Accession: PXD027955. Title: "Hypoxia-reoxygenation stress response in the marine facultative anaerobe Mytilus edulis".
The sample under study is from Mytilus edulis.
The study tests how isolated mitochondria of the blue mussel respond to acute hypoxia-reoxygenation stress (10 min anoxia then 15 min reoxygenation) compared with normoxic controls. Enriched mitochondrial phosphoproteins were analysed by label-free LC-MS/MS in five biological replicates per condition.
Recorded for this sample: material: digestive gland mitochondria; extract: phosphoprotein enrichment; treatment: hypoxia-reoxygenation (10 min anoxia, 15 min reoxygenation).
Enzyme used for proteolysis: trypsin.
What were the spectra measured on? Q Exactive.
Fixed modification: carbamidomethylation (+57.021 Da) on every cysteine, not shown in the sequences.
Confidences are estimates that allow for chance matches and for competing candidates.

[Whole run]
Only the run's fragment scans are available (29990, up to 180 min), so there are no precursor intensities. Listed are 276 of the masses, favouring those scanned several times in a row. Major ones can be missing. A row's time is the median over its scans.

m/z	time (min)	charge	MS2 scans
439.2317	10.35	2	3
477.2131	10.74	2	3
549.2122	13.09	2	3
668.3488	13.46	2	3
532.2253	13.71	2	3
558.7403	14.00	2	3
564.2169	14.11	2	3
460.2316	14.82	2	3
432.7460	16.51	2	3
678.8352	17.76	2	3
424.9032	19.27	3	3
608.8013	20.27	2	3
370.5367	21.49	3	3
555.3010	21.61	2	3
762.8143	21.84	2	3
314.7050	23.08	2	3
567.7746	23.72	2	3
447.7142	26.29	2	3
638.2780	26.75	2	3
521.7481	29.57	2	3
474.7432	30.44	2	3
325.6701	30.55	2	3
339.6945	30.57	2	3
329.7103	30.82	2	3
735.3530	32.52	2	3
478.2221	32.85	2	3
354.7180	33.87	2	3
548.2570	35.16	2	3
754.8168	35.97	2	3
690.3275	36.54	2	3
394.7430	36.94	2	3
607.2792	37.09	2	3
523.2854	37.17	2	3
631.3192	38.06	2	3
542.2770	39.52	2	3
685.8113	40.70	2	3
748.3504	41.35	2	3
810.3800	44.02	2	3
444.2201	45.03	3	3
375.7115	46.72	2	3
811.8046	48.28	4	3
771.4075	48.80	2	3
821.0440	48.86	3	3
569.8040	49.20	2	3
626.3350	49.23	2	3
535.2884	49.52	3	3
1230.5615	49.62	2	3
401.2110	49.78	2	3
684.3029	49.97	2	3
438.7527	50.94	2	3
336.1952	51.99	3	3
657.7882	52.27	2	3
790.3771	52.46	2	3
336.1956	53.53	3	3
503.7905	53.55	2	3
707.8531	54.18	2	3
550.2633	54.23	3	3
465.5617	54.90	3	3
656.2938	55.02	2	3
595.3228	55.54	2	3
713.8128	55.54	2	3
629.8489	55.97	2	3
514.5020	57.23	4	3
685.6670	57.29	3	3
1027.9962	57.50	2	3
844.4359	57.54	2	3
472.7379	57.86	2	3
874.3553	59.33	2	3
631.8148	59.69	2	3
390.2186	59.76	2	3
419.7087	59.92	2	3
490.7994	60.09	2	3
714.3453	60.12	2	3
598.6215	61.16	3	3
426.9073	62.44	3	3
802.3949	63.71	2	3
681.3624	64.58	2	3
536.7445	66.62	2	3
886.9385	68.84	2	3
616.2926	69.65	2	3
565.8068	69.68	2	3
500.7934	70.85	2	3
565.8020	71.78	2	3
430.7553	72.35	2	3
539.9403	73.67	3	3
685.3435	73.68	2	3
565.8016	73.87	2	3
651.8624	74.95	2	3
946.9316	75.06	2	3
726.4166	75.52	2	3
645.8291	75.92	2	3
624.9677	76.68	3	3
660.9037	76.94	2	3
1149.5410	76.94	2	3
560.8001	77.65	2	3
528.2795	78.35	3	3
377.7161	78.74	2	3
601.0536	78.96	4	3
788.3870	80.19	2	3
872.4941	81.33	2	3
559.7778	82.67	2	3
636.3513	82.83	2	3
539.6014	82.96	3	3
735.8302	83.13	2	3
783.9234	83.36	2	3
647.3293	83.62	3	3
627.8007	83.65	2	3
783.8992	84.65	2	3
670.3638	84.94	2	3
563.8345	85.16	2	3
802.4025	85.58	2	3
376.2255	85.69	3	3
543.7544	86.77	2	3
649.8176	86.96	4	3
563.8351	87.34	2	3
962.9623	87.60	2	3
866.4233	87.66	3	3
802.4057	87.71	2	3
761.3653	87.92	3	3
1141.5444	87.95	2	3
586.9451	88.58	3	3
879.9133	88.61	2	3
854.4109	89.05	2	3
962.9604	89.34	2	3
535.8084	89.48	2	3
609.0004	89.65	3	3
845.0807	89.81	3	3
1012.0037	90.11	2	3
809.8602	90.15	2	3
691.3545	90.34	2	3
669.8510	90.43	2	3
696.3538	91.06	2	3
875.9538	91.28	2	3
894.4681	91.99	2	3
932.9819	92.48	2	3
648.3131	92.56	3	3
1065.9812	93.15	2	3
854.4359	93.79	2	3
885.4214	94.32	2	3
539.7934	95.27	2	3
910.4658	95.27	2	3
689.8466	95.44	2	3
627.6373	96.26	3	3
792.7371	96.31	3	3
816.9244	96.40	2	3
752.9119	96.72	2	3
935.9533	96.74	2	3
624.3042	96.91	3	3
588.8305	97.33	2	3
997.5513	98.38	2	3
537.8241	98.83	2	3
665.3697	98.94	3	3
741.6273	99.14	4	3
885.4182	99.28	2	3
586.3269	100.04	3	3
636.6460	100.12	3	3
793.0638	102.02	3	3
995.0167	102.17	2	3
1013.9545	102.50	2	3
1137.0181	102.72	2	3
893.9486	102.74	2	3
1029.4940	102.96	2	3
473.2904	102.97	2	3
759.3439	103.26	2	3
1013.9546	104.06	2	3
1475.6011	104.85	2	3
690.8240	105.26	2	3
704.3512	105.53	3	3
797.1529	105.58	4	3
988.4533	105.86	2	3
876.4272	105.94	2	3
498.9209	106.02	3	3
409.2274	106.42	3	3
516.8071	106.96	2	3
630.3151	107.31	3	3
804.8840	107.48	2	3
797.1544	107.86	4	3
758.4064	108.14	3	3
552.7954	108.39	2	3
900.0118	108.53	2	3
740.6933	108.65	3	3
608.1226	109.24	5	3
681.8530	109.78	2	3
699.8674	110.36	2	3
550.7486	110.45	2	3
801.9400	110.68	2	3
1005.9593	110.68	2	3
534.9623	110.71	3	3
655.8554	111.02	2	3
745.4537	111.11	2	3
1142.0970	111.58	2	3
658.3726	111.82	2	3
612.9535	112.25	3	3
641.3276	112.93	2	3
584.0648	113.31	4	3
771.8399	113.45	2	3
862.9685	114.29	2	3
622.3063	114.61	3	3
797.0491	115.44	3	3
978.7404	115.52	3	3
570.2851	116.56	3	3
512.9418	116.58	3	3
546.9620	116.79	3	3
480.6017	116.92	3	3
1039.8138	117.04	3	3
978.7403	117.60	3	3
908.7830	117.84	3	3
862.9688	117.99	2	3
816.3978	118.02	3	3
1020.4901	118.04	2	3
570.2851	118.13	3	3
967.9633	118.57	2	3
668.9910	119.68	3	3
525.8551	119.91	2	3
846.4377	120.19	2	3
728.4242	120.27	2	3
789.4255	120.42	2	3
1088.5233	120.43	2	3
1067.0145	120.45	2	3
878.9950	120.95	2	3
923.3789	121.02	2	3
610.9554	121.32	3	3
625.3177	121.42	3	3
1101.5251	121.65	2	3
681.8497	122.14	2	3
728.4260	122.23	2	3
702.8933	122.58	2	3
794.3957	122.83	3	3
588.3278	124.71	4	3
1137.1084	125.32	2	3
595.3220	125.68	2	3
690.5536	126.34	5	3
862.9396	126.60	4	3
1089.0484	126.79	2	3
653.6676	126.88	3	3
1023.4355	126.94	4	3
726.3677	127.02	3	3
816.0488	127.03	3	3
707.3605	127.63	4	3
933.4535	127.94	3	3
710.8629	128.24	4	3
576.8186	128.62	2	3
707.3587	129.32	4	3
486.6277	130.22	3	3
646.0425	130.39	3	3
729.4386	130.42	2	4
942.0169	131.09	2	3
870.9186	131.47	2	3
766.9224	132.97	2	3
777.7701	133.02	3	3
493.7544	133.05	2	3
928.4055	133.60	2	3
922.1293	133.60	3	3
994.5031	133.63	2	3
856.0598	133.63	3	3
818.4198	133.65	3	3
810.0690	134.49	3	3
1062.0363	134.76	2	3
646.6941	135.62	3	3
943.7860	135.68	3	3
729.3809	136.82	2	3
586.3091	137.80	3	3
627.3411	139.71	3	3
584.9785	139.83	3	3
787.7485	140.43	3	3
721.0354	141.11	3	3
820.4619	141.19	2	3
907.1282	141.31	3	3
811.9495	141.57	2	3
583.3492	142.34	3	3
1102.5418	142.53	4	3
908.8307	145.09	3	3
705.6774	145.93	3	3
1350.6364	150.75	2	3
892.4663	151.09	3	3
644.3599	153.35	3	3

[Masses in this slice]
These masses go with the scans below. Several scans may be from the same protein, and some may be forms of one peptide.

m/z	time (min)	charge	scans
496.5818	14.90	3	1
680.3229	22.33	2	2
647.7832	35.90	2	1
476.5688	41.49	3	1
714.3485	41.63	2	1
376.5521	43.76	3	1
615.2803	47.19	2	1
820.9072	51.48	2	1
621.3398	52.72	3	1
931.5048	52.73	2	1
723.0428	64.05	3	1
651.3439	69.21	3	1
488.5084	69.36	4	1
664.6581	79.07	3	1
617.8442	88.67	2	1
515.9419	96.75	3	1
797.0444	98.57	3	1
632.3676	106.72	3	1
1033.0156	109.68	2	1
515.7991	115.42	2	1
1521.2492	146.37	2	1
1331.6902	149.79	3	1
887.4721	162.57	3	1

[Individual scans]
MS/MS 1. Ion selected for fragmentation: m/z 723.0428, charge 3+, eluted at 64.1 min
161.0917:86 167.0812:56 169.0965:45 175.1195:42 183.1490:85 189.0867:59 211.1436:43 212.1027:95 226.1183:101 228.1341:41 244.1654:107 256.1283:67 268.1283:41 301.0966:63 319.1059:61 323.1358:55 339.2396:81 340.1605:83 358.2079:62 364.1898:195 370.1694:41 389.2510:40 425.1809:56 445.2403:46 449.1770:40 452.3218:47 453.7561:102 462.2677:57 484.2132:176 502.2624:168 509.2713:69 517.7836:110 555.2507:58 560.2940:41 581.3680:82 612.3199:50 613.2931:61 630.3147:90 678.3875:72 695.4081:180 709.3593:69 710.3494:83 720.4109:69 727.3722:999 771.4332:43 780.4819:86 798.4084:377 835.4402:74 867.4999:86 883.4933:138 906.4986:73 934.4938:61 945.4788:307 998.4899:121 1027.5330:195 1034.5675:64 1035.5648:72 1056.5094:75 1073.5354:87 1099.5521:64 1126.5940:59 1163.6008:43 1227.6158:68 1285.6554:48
Peaks accounted for: y2 +PK = 244.1654 | y3 +N = 358.2079 | y4 +S = 445.2403 | y5 +G = 502.2624 | y6 +Q = 630.3147 | y7 +P = 727.3722 | y7(2+) = 364.1898 | y8 +A = 798.4084 | y9 +F = 945.4788 | y10 +Q = 1073.5354 | b2 +ST = 189.0867 | b8 = 883.4933 | y6-NH3 = 613.2931 | y7-H2O = 709.3593 | y7-NH3 = 710.3494 | y10-NH3 = 1056.5094 | b3-H2O = 268.1283 | a2 = 161.0917 | int AP = 169.0965 | int PI-CO = 183.1490 | int PI = 211.1436 | int NP = 212.1027 | int PQ = 226.1183 | int PIK = 339.2396 | int PNQ = 340.1605 | int PQGS = 370.1694 | int PIKI = 452.3218 | int PQGSN = 484.2132 | int PIKIE = 581.3680 | int PIKIEN = 695.4081
Call: STPIKIENPNQFAPQGSNPK, 0.99
Source protein: ADD (MEDL_12448, A0A8S3QPR8)

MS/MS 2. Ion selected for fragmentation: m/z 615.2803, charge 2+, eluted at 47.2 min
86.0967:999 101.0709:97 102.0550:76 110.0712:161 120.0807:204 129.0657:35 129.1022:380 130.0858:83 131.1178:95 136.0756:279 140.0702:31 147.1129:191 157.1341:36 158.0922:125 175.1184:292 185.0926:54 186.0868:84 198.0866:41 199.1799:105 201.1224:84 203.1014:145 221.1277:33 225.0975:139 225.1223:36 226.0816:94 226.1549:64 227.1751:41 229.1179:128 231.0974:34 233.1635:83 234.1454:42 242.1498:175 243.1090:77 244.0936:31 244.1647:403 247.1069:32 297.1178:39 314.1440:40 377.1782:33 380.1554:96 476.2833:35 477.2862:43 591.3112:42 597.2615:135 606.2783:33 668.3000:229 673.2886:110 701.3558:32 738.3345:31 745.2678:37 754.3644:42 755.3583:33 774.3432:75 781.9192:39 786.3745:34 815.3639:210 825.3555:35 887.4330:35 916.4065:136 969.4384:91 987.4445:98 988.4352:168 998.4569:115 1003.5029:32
Peaks accounted for: y1 +R = 175.1184 | y3 +SD = 377.1782 | y5 +GY = 597.2615 | y6 +A = 668.3000 | y7 +F = 815.3639 | y8 +T = 916.4065 | y9 +A = 987.4445 | b2 +QN = 243.1090 | b3 +A = 314.1440 | y1-NH3 = 158.0922 | y9-H2O = 969.4384 | b2-H2O = 225.0975 | b2-NH3 = 226.0816 | b3-NH3 = 297.1178 | b7-NH3 = 673.2886 | a1 = 101.0709 | parent-H2O(2+) = 606.2783 | immonium F = 120.0807 | immonium Y = 136.0756
Call: QNATFAGYSDR, 0.99
Source protein: Arrestin C-terminal-like domain-containing protein (MEDL_61149, A0A8S3V3G6)

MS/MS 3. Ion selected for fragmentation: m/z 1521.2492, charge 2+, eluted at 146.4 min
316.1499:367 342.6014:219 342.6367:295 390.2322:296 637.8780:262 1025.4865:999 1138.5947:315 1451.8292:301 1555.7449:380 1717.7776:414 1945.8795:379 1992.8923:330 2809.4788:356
Peaks accounted for: y4 = 390.2322 | y10 = 1025.4865 | y15 = 1717.7776 | y17 +NN = 1945.8795 | b3 +LDS = 316.1499
Call: LDSLLLAEQINNYCQQIGEFSSQSVGK, 0.60
Source protein: Eukaryotic translation initiation factor 3 subunit H (MEDL_46888, A0A8S3TZM4), if the peptide is right

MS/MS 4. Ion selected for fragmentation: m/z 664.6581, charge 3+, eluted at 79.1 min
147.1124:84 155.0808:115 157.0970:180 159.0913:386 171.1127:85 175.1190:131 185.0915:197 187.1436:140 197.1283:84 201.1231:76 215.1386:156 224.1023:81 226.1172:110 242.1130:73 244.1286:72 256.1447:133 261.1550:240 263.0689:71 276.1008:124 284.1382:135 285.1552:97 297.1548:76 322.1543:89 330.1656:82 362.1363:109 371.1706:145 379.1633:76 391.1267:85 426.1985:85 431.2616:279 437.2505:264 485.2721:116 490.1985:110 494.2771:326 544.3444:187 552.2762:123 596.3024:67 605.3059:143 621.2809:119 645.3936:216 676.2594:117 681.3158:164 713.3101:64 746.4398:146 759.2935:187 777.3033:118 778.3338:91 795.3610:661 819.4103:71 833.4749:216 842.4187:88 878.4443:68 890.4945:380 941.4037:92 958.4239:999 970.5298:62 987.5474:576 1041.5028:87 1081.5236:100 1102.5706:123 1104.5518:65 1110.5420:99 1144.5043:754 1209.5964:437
Peaks accounted for: y1 +K = 147.1124 | y2 +N = 261.1550 | y4 +GI = 431.2616 | y5 +L = 544.3444 | y6 +T = 645.3936 | y7 +T = 746.4398 | y8 +S = 833.4749 | y9 +G = 890.4945 | y10 +P = 987.5474 | y10(2+) = 494.2771 | y11 +D = 1102.5706 | b3 +VDM[Oxidation] = 362.1363 | b4 +Q = 490.1985 | b6 +GE = 676.2594 | b7 +T = 777.3033 | y2-NH3 = 244.1286 | y10-NH3 = 970.5298 | y10-H2O(2+) = 485.2721 | b4-CH4SO = 426.1985 | b7-CH4SO = 713.3101 | b7-H2O = 759.2935 | int PGS-H2O = 224.1023 | int PGS = 242.1130 | int GIN = 285.1552 | int TID = 330.1656 | int DM[Oxidation]Q = 391.1267
Call: VDM[Oxidation]QGETIDPGSTTLGINK, 0.99
Source protein: ADD (MEDL_12448, A0A8S3QPR8)

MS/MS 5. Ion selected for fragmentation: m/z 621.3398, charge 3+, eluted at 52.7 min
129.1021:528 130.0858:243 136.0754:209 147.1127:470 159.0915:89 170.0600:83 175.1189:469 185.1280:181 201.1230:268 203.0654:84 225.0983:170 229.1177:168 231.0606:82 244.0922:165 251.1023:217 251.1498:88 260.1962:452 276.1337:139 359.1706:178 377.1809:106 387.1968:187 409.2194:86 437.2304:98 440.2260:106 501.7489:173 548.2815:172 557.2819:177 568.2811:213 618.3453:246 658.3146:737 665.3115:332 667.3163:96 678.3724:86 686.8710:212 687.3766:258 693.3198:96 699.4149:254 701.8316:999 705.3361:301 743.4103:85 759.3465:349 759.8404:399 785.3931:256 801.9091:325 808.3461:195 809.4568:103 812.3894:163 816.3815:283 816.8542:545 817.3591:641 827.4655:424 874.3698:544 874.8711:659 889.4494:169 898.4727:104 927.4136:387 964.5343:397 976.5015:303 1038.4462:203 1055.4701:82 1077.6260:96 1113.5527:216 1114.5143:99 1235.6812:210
Peaks accounted for: y1 +K = 147.1127 | y2 +I = 260.1962 | y6 = 699.4149 | y7 +Q = 827.4655 | y8 +H = 964.5343 | y11 +SAI = 1235.6812 | y11(2+) = 618.3453 | y12(2+) +H = 686.8710 | y13(2+) +L = 743.4103 | b3 +AGF = 276.1337 | b4 +T = 377.1809 | b8 = 785.3931 | b9 +I = 898.4727 | b15(2+) = 801.9091 | y1-H2O = 129.1021 | y1-NH3 = 130.0858 | y7-H2O = 809.4568 | b4-H2O = 359.1706 | int LHSA = 409.2194 | int ARPD = 440.2260 | y12(2+)+i = 687.3766
Call: AGFTLHSAIHQARPDIK, 0.99
Source protein: ADD (MEDL_12448, A0A8S3QPR8)

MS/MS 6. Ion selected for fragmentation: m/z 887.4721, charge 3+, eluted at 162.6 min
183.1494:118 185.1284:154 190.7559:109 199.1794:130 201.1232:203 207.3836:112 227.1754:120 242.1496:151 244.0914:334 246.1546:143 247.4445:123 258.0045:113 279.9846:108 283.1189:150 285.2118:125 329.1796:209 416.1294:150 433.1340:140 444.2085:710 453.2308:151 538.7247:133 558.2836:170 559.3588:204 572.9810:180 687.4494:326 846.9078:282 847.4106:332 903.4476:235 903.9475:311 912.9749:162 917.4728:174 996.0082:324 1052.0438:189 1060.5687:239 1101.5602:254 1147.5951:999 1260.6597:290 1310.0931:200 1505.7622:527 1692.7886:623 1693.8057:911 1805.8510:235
Peaks accounted for: nothing assigned
Call: no peptide assigned
Some peaks fit a peptide that may have been co-isolated: SLQDIIAILGMDELSEEDKLTVAR/3 at m/z 887.13, with b2 = 201.1232 | y2 = 246.1546 | b3 = 329.1796 | b4 = 444.2085 | y5 = 559.3588 | y6 = 687.4494 | y9 = 1060.5687 | y10 = 1147.5951

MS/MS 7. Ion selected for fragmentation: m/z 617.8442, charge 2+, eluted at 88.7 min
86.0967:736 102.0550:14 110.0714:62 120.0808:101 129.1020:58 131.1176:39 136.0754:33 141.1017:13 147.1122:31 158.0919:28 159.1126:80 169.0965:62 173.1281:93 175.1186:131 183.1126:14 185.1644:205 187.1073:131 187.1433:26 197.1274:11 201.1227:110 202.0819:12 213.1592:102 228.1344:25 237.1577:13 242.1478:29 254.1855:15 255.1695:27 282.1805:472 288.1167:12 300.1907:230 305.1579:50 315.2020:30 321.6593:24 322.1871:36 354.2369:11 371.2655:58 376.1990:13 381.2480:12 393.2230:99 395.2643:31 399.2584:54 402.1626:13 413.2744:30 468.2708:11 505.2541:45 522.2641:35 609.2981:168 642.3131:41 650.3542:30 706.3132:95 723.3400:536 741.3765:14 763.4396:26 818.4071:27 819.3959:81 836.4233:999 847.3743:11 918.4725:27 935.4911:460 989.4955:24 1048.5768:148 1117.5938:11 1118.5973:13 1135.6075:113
Peaks accounted for: y1 +R = 175.1186 | y2 +F = 322.1871 | y3 +A = 393.2230 | y4 +E = 522.2641 | y5 +S = 609.2981 | y6 +N = 723.3400 | y7 +L = 836.4233 | y8 +V = 935.4911 | y9 +L = 1048.5768 | y10 +S = 1135.6075 | b2 +VS = 187.1073 | b3 +L = 300.1907 | b4 +V = 399.2584 | y1-NH3 = 158.0919 | y3-NH3 = 376.1990 | y6-NH3 = 706.3132 | y7-H2O = 818.4071 | y7-NH3 = 819.3959 | y8-NH3 = 918.4725 | y10-H2O = 1117.5938 | b2-H2O = 169.0965 | b3-H2O = 282.1805 | b4-H2O = 381.2480 | a2 = 159.1126 | a4 = 371.2655 | int SL-CO = 173.1281 | int SL-H2O = 183.1126 | int LV-CO = 185.1644 | int SL = 201.1227 | int NS = 202.0819 | int LV = 213.1592 | int LN = 228.1344 | int SEA = 288.1167 | int NSEA = 402.1626 | int SLVL = 413.2744 | immonium L/I = 86.0967 | immonium E = 102.0550 | immonium F = 120.0808 | y10-H2O+i = 1118.5973
Call: VSLVLNSEAFR, 0.99
Source protein: ADD (MEDL_12448, A0A8S3QPR8)

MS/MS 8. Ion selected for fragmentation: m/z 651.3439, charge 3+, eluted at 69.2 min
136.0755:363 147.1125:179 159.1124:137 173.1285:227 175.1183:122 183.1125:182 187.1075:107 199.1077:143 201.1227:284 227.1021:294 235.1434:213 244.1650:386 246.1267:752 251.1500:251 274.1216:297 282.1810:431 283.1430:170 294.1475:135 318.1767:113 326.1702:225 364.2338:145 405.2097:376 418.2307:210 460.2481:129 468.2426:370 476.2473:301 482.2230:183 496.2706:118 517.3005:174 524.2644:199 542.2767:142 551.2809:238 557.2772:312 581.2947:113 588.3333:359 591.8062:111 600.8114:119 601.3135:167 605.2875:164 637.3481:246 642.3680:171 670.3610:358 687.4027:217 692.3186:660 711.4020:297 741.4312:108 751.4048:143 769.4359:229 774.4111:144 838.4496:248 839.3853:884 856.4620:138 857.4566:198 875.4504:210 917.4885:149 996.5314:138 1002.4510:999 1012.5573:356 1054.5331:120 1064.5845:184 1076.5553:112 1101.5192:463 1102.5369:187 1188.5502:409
Peaks accounted for: y1 +K = 147.1125 | y2 +M[Oxidation] = 294.1475 | y4 +ST = 482.2230 | y5 +V = 581.2947 | y7 +VA = 751.4048 | y10 +PEV = 1076.5553 | b2 +CI = 274.1216 | b4 +IH = 524.2644 | b5 +L = 637.3481 | b6 +H = 774.4111 | b7 +T = 875.4504 | b9(2+) +PE = 551.2809 | b10(2+) +V = 600.8114 | y4-CH4SO = 418.2307 | y5-CH4SO = 517.3005 | y6-CH4SO = 588.3333 | y7-CH4SO = 687.4027 | b9-H2O(2+) = 542.2767 | b10-H2O(2+) = 591.8062 | a2 = 246.1267 | a4 = 496.2706 | int PEV = 326.1702 | int IIH = 364.2338 | b10(2+)+i = 601.3135
Call: CIIHLHTPEVVAVSTM[Oxidation]K at M+1, 0.99
Source protein: ADD (MEDL_12448, A0A8S3QPR8)

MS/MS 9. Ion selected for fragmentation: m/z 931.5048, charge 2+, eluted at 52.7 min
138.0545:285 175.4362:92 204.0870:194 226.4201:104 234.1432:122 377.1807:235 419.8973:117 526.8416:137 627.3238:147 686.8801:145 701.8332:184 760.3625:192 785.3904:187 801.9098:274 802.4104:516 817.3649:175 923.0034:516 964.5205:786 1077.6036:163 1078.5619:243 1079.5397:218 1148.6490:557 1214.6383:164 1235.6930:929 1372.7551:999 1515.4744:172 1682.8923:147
Same neutral mass as scan 5, at another charge and at about the same time. The peaks in common include that scan's b4, b8, b15(2+), y8, y11 and y12(2+).
Peaks accounted for: y8 = 964.5205 | y9 +I = 1077.6036 | y10 +A = 1148.6490 | y11 +S = 1235.6930 | y12 +H = 1372.7551 | y12(2+) = 686.8801 | b4 = 377.1807 | b6 +LH = 627.3238 | b8 +SA = 785.3904 | b15(2+) = 801.9098 | parent-NH3(2+) = 923.0034 | b15(2+)+i = 802.4104
Call: AGFTLHSAIHQARPDIK, 0.90
Source protein: ADD (MEDL_12448, A0A8S3QPR8)

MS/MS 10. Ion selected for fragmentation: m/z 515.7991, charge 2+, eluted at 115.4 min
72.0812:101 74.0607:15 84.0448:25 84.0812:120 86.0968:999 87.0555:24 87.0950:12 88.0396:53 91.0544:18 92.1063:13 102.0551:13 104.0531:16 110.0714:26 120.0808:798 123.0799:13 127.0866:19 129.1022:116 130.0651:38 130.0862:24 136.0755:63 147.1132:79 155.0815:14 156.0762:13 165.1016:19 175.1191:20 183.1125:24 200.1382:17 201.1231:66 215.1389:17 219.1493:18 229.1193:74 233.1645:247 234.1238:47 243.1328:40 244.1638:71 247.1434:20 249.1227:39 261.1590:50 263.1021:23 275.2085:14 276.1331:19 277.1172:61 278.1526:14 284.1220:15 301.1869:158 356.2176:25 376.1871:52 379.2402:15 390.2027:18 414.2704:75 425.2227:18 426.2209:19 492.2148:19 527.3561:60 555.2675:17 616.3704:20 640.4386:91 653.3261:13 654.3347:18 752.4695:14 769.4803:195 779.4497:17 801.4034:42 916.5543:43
Peaks accounted for: y1 +K = 147.1132 | y2 +P = 244.1638 | y4 +GL = 414.2704 | y5 +I = 527.3561 | y8 +GKG = 769.4803 | y1-H2O = 129.1022 | y1-NH3 = 130.0862 | y8-NH3 = 752.4695 | immonium K-NH3 = 84.0812 | immonium L/I = 86.0968
Call: SSSGKGIGLPK, 0.55
Source protein: PPP1R9 (MEDL_45476, A0A8S3TGS4), if the peptide is right

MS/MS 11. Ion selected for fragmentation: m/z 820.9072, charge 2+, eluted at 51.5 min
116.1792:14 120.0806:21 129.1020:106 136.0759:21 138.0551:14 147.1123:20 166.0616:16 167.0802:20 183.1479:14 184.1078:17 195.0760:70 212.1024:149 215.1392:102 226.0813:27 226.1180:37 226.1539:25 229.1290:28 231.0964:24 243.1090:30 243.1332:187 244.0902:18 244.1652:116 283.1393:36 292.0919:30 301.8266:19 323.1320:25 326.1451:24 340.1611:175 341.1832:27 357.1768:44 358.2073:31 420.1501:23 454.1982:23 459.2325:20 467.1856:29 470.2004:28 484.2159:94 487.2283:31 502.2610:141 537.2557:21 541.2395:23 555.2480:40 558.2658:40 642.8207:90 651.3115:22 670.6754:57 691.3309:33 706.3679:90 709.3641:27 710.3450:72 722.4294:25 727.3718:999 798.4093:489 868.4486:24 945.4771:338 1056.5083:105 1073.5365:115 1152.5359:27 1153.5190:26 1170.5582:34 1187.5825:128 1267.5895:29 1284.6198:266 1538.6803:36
Compared with scan 1, this peptide measures about 526.31 Da lighter. The peaks in common include that scan's y2, y3, y5, y7, y8, y9 and y10. Shifted by that mass: scan 1's b8 to 357.1768 (b3 here).
Peaks accounted for: y1 +K = 147.1123 | y2 +P = 244.1652 | y3 +N = 358.2073 | y5 +GS = 502.2610 | y7 +PQ = 727.3718 | y8 +A = 798.4093 | y9 +F = 945.4771 | y10 +Q = 1073.5365 | y11 +N = 1187.5825 | y12 +P = 1284.6198 | y12(2+) = 642.8207 | b2 +IE = 243.1332 | b3 +N = 357.1768 | y1-H2O = 129.1020 | y2-H2O = 226.1539 | y3-NH3 = 341.1832 | y7-H2O = 709.3641 | y7-NH3 = 710.3450 | y10-NH3 = 1056.5083 | y11-NH3 = 1170.5582 | y13-NH3(2+) = 691.3309 | a2 = 215.1392 | int NP-CO = 184.1078 | int NP = 212.1024 | int EN-H2O = 226.0813 | int PQ = 226.1180 | int NQ = 243.1090 | int EN = 244.0902 | int PQG = 283.1393 | int NPN = 326.1451 | int PNQ = 340.1611 | int PQGSN = 484.2159 | int PNQF = 487.2283 | int PNQFA = 558.2658 | immonium F = 120.0806
Call: IENPNQFAPQGSNPK, 0.99
Source protein: ADD (MEDL_12448, A0A8S3QPR8)

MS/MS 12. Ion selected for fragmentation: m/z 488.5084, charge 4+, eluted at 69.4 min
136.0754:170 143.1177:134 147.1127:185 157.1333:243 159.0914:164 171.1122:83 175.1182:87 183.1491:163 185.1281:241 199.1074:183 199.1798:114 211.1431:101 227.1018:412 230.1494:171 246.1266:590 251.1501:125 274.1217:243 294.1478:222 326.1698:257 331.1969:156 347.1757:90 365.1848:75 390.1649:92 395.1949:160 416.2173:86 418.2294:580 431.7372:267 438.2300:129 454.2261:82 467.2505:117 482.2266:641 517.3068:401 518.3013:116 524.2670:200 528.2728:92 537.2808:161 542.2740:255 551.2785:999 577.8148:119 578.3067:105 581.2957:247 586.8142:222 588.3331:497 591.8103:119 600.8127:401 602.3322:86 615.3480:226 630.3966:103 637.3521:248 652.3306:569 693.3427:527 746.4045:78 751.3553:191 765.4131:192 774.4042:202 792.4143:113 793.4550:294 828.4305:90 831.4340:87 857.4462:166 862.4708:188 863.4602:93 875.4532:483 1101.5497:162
Peaks accounted for: y1 +K = 147.1127 | y2 +M[Oxidation] = 294.1478 | y3 +T = 395.1949 | y4 +S = 482.2266 | y5 +V = 581.2957 | y6 +A = 652.3306 | b2 +CI = 274.1217 | b4 +IH = 524.2670 | b5 +L = 637.3521 | b6 +H = 774.4042 | b7 +T = 875.4532 | b7(2+) = 438.2300 | b9 +PE = 1101.5497 | b9(2+) = 551.2785 | b10(2+) +V = 600.8127 | y2-CH4SO = 230.1494 | y3-CH4SO = 331.1969 | y4-CH4SO = 418.2294 | y6-CH4SO = 588.3331 | b7-H2O = 857.4462 | b9-H2O(2+) = 542.2740 | b10-H2O(2+) = 591.8103 | a2 = 246.1266 | int VA-CO = 143.1177 | int VA = 171.1122 | int TP = 199.1074 | int PE = 227.1018 | int IH = 251.1501 | int PEV = 326.1698
Call: CIIHLHTPEVVAVSTM[Oxidation]K, 0.99
Source protein: ADD (MEDL_12448, A0A8S3QPR8)

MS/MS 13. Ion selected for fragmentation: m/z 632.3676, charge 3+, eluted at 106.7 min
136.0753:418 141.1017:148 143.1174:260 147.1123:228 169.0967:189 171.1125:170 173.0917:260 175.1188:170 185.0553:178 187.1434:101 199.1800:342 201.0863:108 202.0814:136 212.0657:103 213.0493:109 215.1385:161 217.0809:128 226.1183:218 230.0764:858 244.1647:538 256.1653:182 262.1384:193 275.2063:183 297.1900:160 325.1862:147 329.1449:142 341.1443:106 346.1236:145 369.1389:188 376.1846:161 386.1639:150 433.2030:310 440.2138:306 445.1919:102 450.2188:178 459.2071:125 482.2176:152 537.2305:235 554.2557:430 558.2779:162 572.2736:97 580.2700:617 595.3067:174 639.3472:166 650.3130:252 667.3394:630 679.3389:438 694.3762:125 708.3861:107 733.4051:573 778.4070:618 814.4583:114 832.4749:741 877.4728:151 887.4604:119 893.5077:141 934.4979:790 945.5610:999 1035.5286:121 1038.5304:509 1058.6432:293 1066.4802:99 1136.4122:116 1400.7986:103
Peaks accounted for: y1 +K = 147.1123 | y2 +K = 275.2063 | y6 = 733.4051 | y7 +V = 832.4749 | y8 +L = 945.5610 | y9 +I = 1058.6432 | y12 +DNL = 1400.7986 | y15(2+) +AGV = 814.4583 | b2 +AV = 171.1125 | a2 = 143.1174 | int PAG = 226.1183 | int VPAG = 325.1862 | int VDN = 329.1449 | int SEE = 346.1236 | int GVDN = 386.1639 | int PAGVD = 440.2138 | int VSEE = 445.1919 | int SEEI = 459.2071 | int PAGVDN = 554.2557
Call: AVPAGVDNLILVSEEIKK, 0.99
Source protein: ADD (MEDL_12448, A0A8S3QPR8)

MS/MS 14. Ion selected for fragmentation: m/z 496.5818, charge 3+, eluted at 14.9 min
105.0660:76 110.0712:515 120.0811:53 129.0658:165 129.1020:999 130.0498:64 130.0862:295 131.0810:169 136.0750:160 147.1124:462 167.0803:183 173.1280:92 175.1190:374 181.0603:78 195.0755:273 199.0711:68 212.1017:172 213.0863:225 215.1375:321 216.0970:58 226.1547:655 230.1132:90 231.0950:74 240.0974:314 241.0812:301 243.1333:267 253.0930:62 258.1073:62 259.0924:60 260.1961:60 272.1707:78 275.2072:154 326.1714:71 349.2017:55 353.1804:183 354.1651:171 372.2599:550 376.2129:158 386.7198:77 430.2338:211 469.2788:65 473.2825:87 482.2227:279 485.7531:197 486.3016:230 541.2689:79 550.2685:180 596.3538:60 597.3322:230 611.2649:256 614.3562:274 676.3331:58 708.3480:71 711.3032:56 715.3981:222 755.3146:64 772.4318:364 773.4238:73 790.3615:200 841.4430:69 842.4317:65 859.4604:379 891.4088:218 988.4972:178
Peaks accounted for: y1 +K = 147.1124 | y2 +K = 275.2072 | y3 +P = 372.2599 | y4 +N = 486.3016 | y5 +Q = 614.3562 | y7 +GT = 772.4318 | y7(2+) = 386.7198 | y8 +S = 859.4604 | y8(2+) = 430.2338 | y9 +E = 988.4972 | b2 +QE = 258.1073 | y1-H2O = 129.1020 | y1-NH3 = 130.0862 | y4-NH3 = 469.2788 | y5-NH3 = 597.3322 | y6-H2O(2+) = 349.2017 | y8-H2O = 841.4430 | y8-NH3 = 842.4317 | y9-H2O(2+) = 485.7531 | y10-H2O(2+) = 550.2685 | b2-H2O = 240.0974 | b2-NH3 = 241.0812 | b3-H2O = 353.1804 | b3-NH3 = 354.1651 | b4-H2O = 482.2227 | b5-H2O = 611.2649 | b7-H2O = 755.3146 | a2 = 230.1132 | int NP = 212.1017 | int EL-CO = 215.1375 | int PK = 226.1547 | int EE-CO = 231.0950 | int EL = 243.1333 | int EE = 259.0924
Call: QELEESGTQNPKK, 0.99
Source protein: ADD (MEDL_12448, A0A8S3QPR8)

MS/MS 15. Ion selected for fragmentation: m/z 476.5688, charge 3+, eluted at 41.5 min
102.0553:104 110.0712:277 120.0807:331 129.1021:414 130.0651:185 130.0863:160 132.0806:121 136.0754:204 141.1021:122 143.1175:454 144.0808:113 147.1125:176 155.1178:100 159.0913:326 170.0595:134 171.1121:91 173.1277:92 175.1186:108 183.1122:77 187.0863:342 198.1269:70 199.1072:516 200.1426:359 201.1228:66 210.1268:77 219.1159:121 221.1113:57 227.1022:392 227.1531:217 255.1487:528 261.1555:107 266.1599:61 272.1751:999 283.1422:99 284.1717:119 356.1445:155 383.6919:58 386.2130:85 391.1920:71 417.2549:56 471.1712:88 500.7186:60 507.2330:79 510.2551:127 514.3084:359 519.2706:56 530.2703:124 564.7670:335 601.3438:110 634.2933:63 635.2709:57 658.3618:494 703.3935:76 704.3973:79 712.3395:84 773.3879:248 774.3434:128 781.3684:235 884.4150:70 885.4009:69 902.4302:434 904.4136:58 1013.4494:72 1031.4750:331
Peaks accounted for: y1 +K = 147.1125 | y3 +NR = 417.2549 | y4 +P = 514.3084 | y5 +S = 601.3438 | y6 +G = 658.3618 | y7 +D = 773.3879 | y8 +E = 902.4302 | y9 +E = 1031.4750 | y10(2+) +P = 564.7670 | y1-H2O = 129.1021 | y1-NH3 = 130.0863 | y8-H2O = 884.4150 | y8-NH3 = 885.4009 | y9-H2O(2+) = 507.2330 | a2 = 272.1751 | int PEE = 356.1445 | int PEED = 471.1712 | immonium E = 102.0553 | immonium W = 159.0913
Call: WIPEEDGSPNRK, 0.99
Source protein: ADD (MEDL_12448, A0A8S3QPR8)

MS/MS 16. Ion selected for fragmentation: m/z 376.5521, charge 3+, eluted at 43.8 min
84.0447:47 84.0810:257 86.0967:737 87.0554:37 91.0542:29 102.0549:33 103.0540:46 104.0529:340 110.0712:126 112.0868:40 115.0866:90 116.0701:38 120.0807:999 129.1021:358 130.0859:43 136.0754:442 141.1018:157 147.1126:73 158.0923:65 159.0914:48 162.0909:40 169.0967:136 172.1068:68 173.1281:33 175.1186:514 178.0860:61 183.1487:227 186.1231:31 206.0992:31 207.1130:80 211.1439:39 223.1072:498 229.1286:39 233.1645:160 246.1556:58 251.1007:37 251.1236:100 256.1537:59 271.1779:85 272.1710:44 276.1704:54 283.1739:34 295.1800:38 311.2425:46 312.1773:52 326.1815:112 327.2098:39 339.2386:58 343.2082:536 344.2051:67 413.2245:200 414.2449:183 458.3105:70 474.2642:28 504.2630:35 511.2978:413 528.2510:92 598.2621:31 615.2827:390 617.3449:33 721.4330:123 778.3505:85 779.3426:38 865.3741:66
Peaks accounted for: y1 +R = 175.1186 | y2 +A = 246.1556 | y3 +P = 343.2082 | y3(2+) = 172.1068 | y4 +A = 414.2449 | y5 +P = 511.2978 | y5(2+) = 256.1537 | y7 +PI = 721.4330 | b4 = 504.2630 | b5 +I = 617.3449 | y1-NH3 = 158.0923 | y2-NH3 = 229.1286 | y3-NH3 = 326.1815 | a2 = 251.1236 | int PA-CO = 141.1018 | int PA = 169.0967 | int PI-CO = 183.1487 | int PI = 211.1439 | int FK = 276.1704 | int KPI = 339.2386 | immonium K-NH3 = 84.0810 | immonium L/I = 86.0967 | immonium M = 104.0529 | immonium R-NH3 = 112.0868 | immonium F = 120.0807
Call: MFKPIPAPAR, 0.99
Source protein: Eukaryotic translation initiation factor 3 subunit H (MEDL_46888, A0A8S3TZM4)
Likely interfering peptide: LFSYSDTHR/3 at m/z 375.85, with y2 = 312.1773 | y3 = 413.2245 | y4 = 528.2510 | y5 = 615.2827 | y6 = 778.3505 | y7 = 865.3741

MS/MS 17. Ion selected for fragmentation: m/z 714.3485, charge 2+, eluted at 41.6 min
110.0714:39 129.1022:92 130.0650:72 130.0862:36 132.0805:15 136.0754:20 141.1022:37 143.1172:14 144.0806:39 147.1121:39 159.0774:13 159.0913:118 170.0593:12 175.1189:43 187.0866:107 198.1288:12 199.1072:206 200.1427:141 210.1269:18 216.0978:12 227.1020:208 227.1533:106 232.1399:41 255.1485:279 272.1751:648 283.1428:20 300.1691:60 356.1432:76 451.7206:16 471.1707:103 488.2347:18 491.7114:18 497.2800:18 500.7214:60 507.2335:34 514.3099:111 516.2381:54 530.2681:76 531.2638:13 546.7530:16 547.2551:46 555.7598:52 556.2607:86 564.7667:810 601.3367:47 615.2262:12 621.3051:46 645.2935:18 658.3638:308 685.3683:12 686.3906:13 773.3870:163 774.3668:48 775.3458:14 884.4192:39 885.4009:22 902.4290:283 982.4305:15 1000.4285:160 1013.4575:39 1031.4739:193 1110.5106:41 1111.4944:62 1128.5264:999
Same neutral mass as scan 15, at another charge and at about the same time. Shared peaks include that scan's y1, y4, y5, y6, y7, y8, y9 and y10(2+).
Peaks accounted for: y1 +K = 147.1121 | y4 +PNR = 514.3099 | y5 +S = 601.3367 | y6 +G = 658.3638 | y7 +D = 773.3870 | y8 +E = 902.4290 | y8(2+) = 451.7206 | y9 +E = 1031.4739 | y9(2+) = 516.2381 | y10 +P = 1128.5264 | y10(2+) = 564.7667 | y11(2+) +I = 621.3051 | b2 +WI = 300.1691 | y1-H2O = 129.1022 | y1-NH3 = 130.0862 | y4-NH3 = 497.2800 | y8-H2O = 884.4192 | y8-NH3 = 885.4009 | y9-H2O = 1013.4575 | y9-H2O(2+) = 507.2335 | y10-H2O = 1110.5106 | y10-NH3 = 1111.4944 | y10-H2O(2+) = 555.7598 | y10-NH3(2+) = 556.2607 | a2 = 272.1751 | int PE-CO = 199.1072 | int PE = 227.1020 | int PEE = 356.1432 | int PEED = 471.1707 | int PEEDGS = 615.2262 | immonium W = 159.0913
Call: WIPEEDGSPNRK, 0.99
Source protein: ADD (MEDL_12448, A0A8S3QPR8)

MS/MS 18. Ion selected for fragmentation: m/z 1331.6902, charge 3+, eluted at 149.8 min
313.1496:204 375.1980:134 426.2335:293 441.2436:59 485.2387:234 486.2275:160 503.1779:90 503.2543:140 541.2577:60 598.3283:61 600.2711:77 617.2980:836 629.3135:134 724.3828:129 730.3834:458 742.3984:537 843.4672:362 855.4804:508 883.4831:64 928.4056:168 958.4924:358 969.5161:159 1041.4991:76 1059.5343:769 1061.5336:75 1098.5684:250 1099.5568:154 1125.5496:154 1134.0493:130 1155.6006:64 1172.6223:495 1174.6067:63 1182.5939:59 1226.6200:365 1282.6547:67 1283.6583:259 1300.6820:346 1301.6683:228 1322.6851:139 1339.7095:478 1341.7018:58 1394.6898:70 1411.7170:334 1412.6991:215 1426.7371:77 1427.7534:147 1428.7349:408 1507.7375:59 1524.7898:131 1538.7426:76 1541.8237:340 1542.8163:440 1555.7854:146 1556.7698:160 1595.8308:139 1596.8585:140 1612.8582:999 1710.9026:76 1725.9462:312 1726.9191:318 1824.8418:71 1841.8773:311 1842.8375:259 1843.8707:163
Peaks accounted for: y3 +NNK = 375.1980 | y4 +Q = 503.2543 | y5 +N = 617.2980 | y6 +L = 730.3834 | y7 +L = 843.4672 | y8 +D = 958.4924 | y9 +T = 1059.5343 | y10 +I = 1172.6223 | y11 +Q = 1300.6820 | y12 +Q = 1428.7349 | y13 +L = 1541.8237 | y14 +A = 1612.8582 | y15 +I = 1725.9462 | y23(2+) = 1283.6583 | b5 = 629.3135 | b6 +I = 742.3984 | b7 +I = 855.4804 | b8 +N = 969.5161 | b9 +E = 1098.5684 | b10 +Q = 1226.6200 | b11 +I = 1339.7095 | b12 +S = 1426.7371 | b13 +E = 1555.7854 | b16 +GND = 1841.8773 | b20(2+) = 1134.0493 | b23(2+) +IAL = 1282.6547 | y4-NH3 = 486.2275 | y5-NH3 = 600.2711 | y10-NH3 = 1155.6006 | y12-NH3 = 1411.7170 | y13-NH3 = 1524.7898 | y14-NH3 = 1595.8308 | b6-H2O = 724.3828 | b11-NH3 = 1322.6851 | b13-NH3 = 1538.7426 | b16-NH3 = 1824.8418 | b20-NH3(2+) = 1125.5496 | int PTN = 313.1496 | int PTNL = 426.2335 | int ALQQ = 441.2436 | y13+i = 1542.8163
Call: KELEEIINEQISEGNDPTNLIALQQITDLLNQNNK at M+1, 0.98
Source protein: ADD (MEDL_12448, A0A8S3QPR8)

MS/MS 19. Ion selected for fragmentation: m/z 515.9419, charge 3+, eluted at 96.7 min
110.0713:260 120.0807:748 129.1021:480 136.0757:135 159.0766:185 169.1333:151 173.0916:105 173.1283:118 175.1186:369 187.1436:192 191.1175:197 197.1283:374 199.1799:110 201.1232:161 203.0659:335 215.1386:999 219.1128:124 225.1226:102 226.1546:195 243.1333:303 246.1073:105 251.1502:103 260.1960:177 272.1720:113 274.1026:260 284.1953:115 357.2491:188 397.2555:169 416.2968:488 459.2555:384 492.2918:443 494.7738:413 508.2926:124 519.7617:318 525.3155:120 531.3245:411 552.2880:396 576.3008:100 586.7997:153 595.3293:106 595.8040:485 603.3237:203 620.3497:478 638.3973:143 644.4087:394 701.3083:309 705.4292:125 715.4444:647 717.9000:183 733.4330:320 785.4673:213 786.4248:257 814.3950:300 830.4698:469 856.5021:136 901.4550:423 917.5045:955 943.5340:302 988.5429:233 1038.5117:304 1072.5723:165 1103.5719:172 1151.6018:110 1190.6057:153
Peaks accounted for: nothing assigned
Call: unassigned
Some peaks fit a peptide that may have been co-isolated: LGLLLHDCLQIPR/3 at m/z 516.63, with y1 = 175.1186 | y2 = 272.1720 | b3 = 284.1953 | y6 = 786.4248 | y7 = 901.4550 | y8 = 1038.5117 | y9 = 1151.6018

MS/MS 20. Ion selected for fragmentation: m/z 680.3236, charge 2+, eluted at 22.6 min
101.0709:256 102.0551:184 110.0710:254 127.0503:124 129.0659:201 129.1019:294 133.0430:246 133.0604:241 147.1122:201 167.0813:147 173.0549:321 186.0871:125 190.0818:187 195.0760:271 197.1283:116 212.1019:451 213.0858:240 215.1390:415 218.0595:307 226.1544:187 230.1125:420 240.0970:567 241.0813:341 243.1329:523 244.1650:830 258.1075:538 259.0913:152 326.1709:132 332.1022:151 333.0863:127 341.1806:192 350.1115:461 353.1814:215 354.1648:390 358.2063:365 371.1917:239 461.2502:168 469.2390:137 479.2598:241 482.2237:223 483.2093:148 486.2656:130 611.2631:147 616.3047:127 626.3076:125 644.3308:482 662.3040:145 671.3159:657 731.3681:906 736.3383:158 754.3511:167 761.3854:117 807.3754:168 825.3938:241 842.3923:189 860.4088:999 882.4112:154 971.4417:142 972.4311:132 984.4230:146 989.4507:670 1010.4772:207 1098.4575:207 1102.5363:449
Compared with scan 14, this peptide measures about 128.09 Da lighter. Shared peaks include that scan's b2 and y1. Moved by the same mass: scan 14's y3 to 244.1650 (y2 here), y4 to 358.2063 (y3 here), y5 to 486.2656 (y4 here), y7 to 644.3308 (y6 here), y8 to 731.3681 (y7 here).
Peaks accounted for: y1 +K = 147.1122 | y2 +P = 244.1650 | y3 +N = 358.2063 | y4 +Q = 486.2656 | y6 +GT = 644.3308 | y7 +S = 731.3681 | y8 +E = 860.4088 | y9 +E = 989.4507 | y10 +L = 1102.5363 | b2 +QE = 258.1075 | b3 +L = 371.1917 | y1-H2O = 129.1019 | y2-H2O = 226.1544 | y3-NH3 = 341.1806 | y4-NH3 = 469.2390 | y8-H2O = 842.3923 | y9-H2O = 971.4417 | y9-NH3 = 972.4311 | b2-H2O = 240.0970 | b2-NH3 = 241.0813 | b3-H2O = 353.1814 | b3-NH3 = 354.1648 | b4-H2O = 482.2237 | b4-NH3 = 483.2093 | b5-H2O = 611.2631 | b9-H2O = 984.4230 | b10-H2O = 1098.4575 | a1 = 101.0709 | a2 = 230.1125 | parent-H2O(2+) = 671.3159 | int NP = 212.1019 | int EL-CO = 215.1390 | int EL = 243.1329 | int EE = 259.0913 | immonium E = 102.0551
Call: QELEESGTQNPK, 0.99
Source protein: ADD (MEDL_12448, A0A8S3QPR8)

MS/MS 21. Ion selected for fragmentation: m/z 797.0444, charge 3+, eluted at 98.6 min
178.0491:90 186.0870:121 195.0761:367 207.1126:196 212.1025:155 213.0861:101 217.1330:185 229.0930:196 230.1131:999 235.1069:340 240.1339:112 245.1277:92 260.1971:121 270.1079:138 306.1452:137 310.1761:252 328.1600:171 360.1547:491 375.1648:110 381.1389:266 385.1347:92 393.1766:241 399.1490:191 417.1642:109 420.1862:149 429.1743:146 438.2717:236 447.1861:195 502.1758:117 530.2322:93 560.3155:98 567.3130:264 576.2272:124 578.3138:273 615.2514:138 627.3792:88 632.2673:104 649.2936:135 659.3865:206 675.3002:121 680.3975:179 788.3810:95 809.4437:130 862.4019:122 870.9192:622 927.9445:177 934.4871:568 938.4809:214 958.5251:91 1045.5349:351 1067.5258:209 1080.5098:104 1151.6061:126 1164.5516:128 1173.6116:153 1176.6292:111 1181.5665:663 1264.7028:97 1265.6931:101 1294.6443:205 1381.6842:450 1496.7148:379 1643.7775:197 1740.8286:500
Peaks accounted for: y2 +YK = 310.1761 | y3 +K = 438.2717 | y4 +E = 567.3130 | y5 +I = 680.3975 | y6 +E = 809.4437 | y7 +E = 938.4809 | y8 +E = 1067.5258 | y9 +N = 1181.5665 | y10 +I = 1294.6443 | y11 +S = 1381.6842 | y12 +D = 1496.7148 | y13 +F = 1643.7775 | y14 +P = 1740.8286 | y14(2+) = 870.9192 | y15(2+) +N = 927.9445 | y18(2+) +YAA = 1080.5098 | b2 +TQ = 230.1131 | b3 +Y = 393.1766 | b6 +AAN = 649.2936 | y9-NH3 = 1164.5516 | y14-NH3(2+) = 862.4019 | b2-H2O = 212.1025 | b2-NH3 = 213.0861 | b3-H2O = 375.1648 | b4-NH3 = 447.1861 | b6-NH3 = 632.2673 | int AN = 186.0870 | int YA-CO = 207.1126 | int PF-CO = 217.1330 | int YA = 235.1069 | int PF = 245.1277 | int YAA = 306.1452 | int PFD = 360.1547 | int YAAN = 420.1862 | int NEEE = 502.1758
Call: TQYAANPFDSINEEEIEKYK, 0.99
Source protein: ADD (MEDL_12448, A0A8S3QPR8)

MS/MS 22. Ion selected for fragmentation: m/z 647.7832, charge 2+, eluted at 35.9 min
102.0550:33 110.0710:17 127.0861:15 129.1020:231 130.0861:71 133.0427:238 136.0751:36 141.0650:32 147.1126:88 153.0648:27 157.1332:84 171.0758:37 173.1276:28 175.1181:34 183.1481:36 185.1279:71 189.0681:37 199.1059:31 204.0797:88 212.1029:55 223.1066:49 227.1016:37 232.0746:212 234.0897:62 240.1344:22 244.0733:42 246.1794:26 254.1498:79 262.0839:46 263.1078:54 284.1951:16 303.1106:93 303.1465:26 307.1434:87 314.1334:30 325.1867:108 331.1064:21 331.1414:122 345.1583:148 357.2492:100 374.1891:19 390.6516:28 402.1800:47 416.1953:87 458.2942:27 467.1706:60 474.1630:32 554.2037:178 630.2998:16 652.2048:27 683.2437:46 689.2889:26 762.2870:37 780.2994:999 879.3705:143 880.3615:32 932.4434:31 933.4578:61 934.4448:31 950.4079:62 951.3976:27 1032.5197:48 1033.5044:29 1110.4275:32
Peaks accounted for: y1 +K = 147.1126 | y2 +C = 307.1434 | y3 +C = 467.1706 | y4 +S = 554.2037 | y5 +E = 683.2437 | y6 +P = 780.2994 | y6(2+) = 390.6516 | y7 +V = 879.3705 | y8 +A = 950.4079 | y9 +C = 1110.4275 | b2 +LA = 185.1279 | b3 +C = 345.1583 | b4 +A = 416.1953 | y1-H2O = 129.1020 | y1-NH3 = 130.0861 | y6-H2O = 762.2870 | a2 = 157.1332 | int PE-CO = 199.1059 | int AC-CO = 204.0797 | int PE = 227.1016 | int AC = 232.0746 | int ACA = 303.1106 | int PES = 314.1334 | int CAV = 331.1414 | int ACAV = 402.1800 | int PESC = 474.1630 | immonium E = 102.0550 | immonium C(cam) = 133.0427
Call: LACAVPESCCK, 0.99
Source protein: TSPAN33 (MEDL_20092, A0A8S3R8K2)

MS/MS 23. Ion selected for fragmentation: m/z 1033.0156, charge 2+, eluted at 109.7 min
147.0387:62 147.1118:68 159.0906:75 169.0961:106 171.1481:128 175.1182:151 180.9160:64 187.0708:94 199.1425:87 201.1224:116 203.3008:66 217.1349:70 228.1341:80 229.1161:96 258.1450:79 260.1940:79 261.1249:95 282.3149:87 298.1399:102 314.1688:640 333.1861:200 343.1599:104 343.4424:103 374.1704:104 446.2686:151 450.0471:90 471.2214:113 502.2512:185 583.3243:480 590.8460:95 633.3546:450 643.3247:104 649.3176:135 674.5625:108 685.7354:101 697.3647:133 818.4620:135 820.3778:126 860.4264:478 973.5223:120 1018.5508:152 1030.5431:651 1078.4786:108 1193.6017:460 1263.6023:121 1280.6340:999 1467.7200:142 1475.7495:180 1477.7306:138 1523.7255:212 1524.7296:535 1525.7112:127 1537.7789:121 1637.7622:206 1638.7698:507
Peaks accounted for: y1 +R = 175.1182 | y3 +SA = 333.1861 | y4 +I = 446.2686 | y5 +H = 583.3243 | y6 +N = 697.3647 | y7 +Y = 860.4264 | y8 +I = 973.5223 | y9 +G = 1030.5431 | y10 +Y = 1193.6017 | y11 +S = 1280.6340 | y13 +GW = 1523.7255 | y14 +N[Deamidated] = 1638.7698 | b2 +VV = 199.1425 | b3 +D = 314.1688 | y11-NH3 = 1263.6023 | a2 = 171.1481 | int IS = 201.1224 | int DL = 229.1161 | immonium W = 159.0906
Call: VVDLN[Deamidated]GWSYGIYNHISAR, 0.60 or VVDLNGWSYGIYNHISAR at M+1, 0.30
Source protein: ADD (MEDL_12448, A0A8S3QPR8)

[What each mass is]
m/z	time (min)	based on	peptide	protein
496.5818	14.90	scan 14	QELEESGTQNPKK	ADD (A0A8S3QPR8)
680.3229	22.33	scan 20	QELEESGTQNPK	ADD (A0A8S3QPR8)
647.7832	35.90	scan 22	LACAVPESCCK	TSPAN33 (A0A8S3R8K2)
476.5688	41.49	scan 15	WIPEEDGSPNRK	ADD (A0A8S3QPR8)
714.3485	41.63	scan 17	WIPEEDGSPNRK	ADD (A0A8S3QPR8)
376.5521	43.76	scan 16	MFKPIPAPAR	Eukaryotic translation initiation factor 3 subunit H (A0A8S3TZM4)
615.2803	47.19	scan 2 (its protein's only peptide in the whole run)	QNATFAGYSDR	Arrestin C-terminal-like domain-containing protein (A0A8S3V3G6) (rests on one peptide)
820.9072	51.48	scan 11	IENPNQFAPQGSNPK	ADD (A0A8S3QPR8)
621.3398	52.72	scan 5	AGFTLHSAIHQARPDIK	ADD (A0A8S3QPR8)
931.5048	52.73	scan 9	AGFTLHSAIHQARPDIK	ADD (A0A8S3QPR8)
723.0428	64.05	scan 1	STPIKIENPNQFAPQGSNPK	ADD (A0A8S3QPR8)
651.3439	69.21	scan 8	CIIHLHTPEVVAVSTM[Oxidation]K at M+1	ADD (A0A8S3QPR8)
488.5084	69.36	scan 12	CIIHLHTPEVVAVSTM[Oxidation]K	ADD (A0A8S3QPR8)
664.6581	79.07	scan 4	VDM[Oxidation]QGETIDPGSTTLGINK	ADD (A0A8S3QPR8)
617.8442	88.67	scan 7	VSLVLNSEAFR	ADD (A0A8S3QPR8)
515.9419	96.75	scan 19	unknown	-
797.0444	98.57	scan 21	TQYAANPFDSINEEEIEKYK	ADD (A0A8S3QPR8)
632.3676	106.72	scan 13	AVPAGVDNLILVSEEIKK	ADD (A0A8S3QPR8)
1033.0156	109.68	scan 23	VVDLN[Deamidated]GWSYGIYNHISAR (uncertain)	ADD (A0A8S3QPR8)
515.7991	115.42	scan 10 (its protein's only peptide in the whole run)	SSSGKGIGLPK (uncertain)	PPP1R9 (A0A8S3TGS4), if the peptide is right (rests on one peptide)
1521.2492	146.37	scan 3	LDSLLLAEQINNYCQQIGEFSSQSVGK (uncertain)	Eukaryotic translation initiation factor 3 subunit H (A0A8S3TZM4), if the peptide is right
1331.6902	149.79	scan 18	KELEEIINEQISEGNDPTNLIALQQITDLLNQNNK at M+1	ADD (A0A8S3QPR8)
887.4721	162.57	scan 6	unknown	-

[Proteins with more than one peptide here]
- Scans 1, 4, 5, 7, 8, 9, 11, 12, 13, 14, 15, 17, 18, 20, 21 and 23: 13 peptides of ADD (MEDL_12448, A0A8S3QPR8). These scans cover residues 50-95, 141-158, 186-238, 317-334, 439-451, 455-486 and 565-584 of its 744 residues.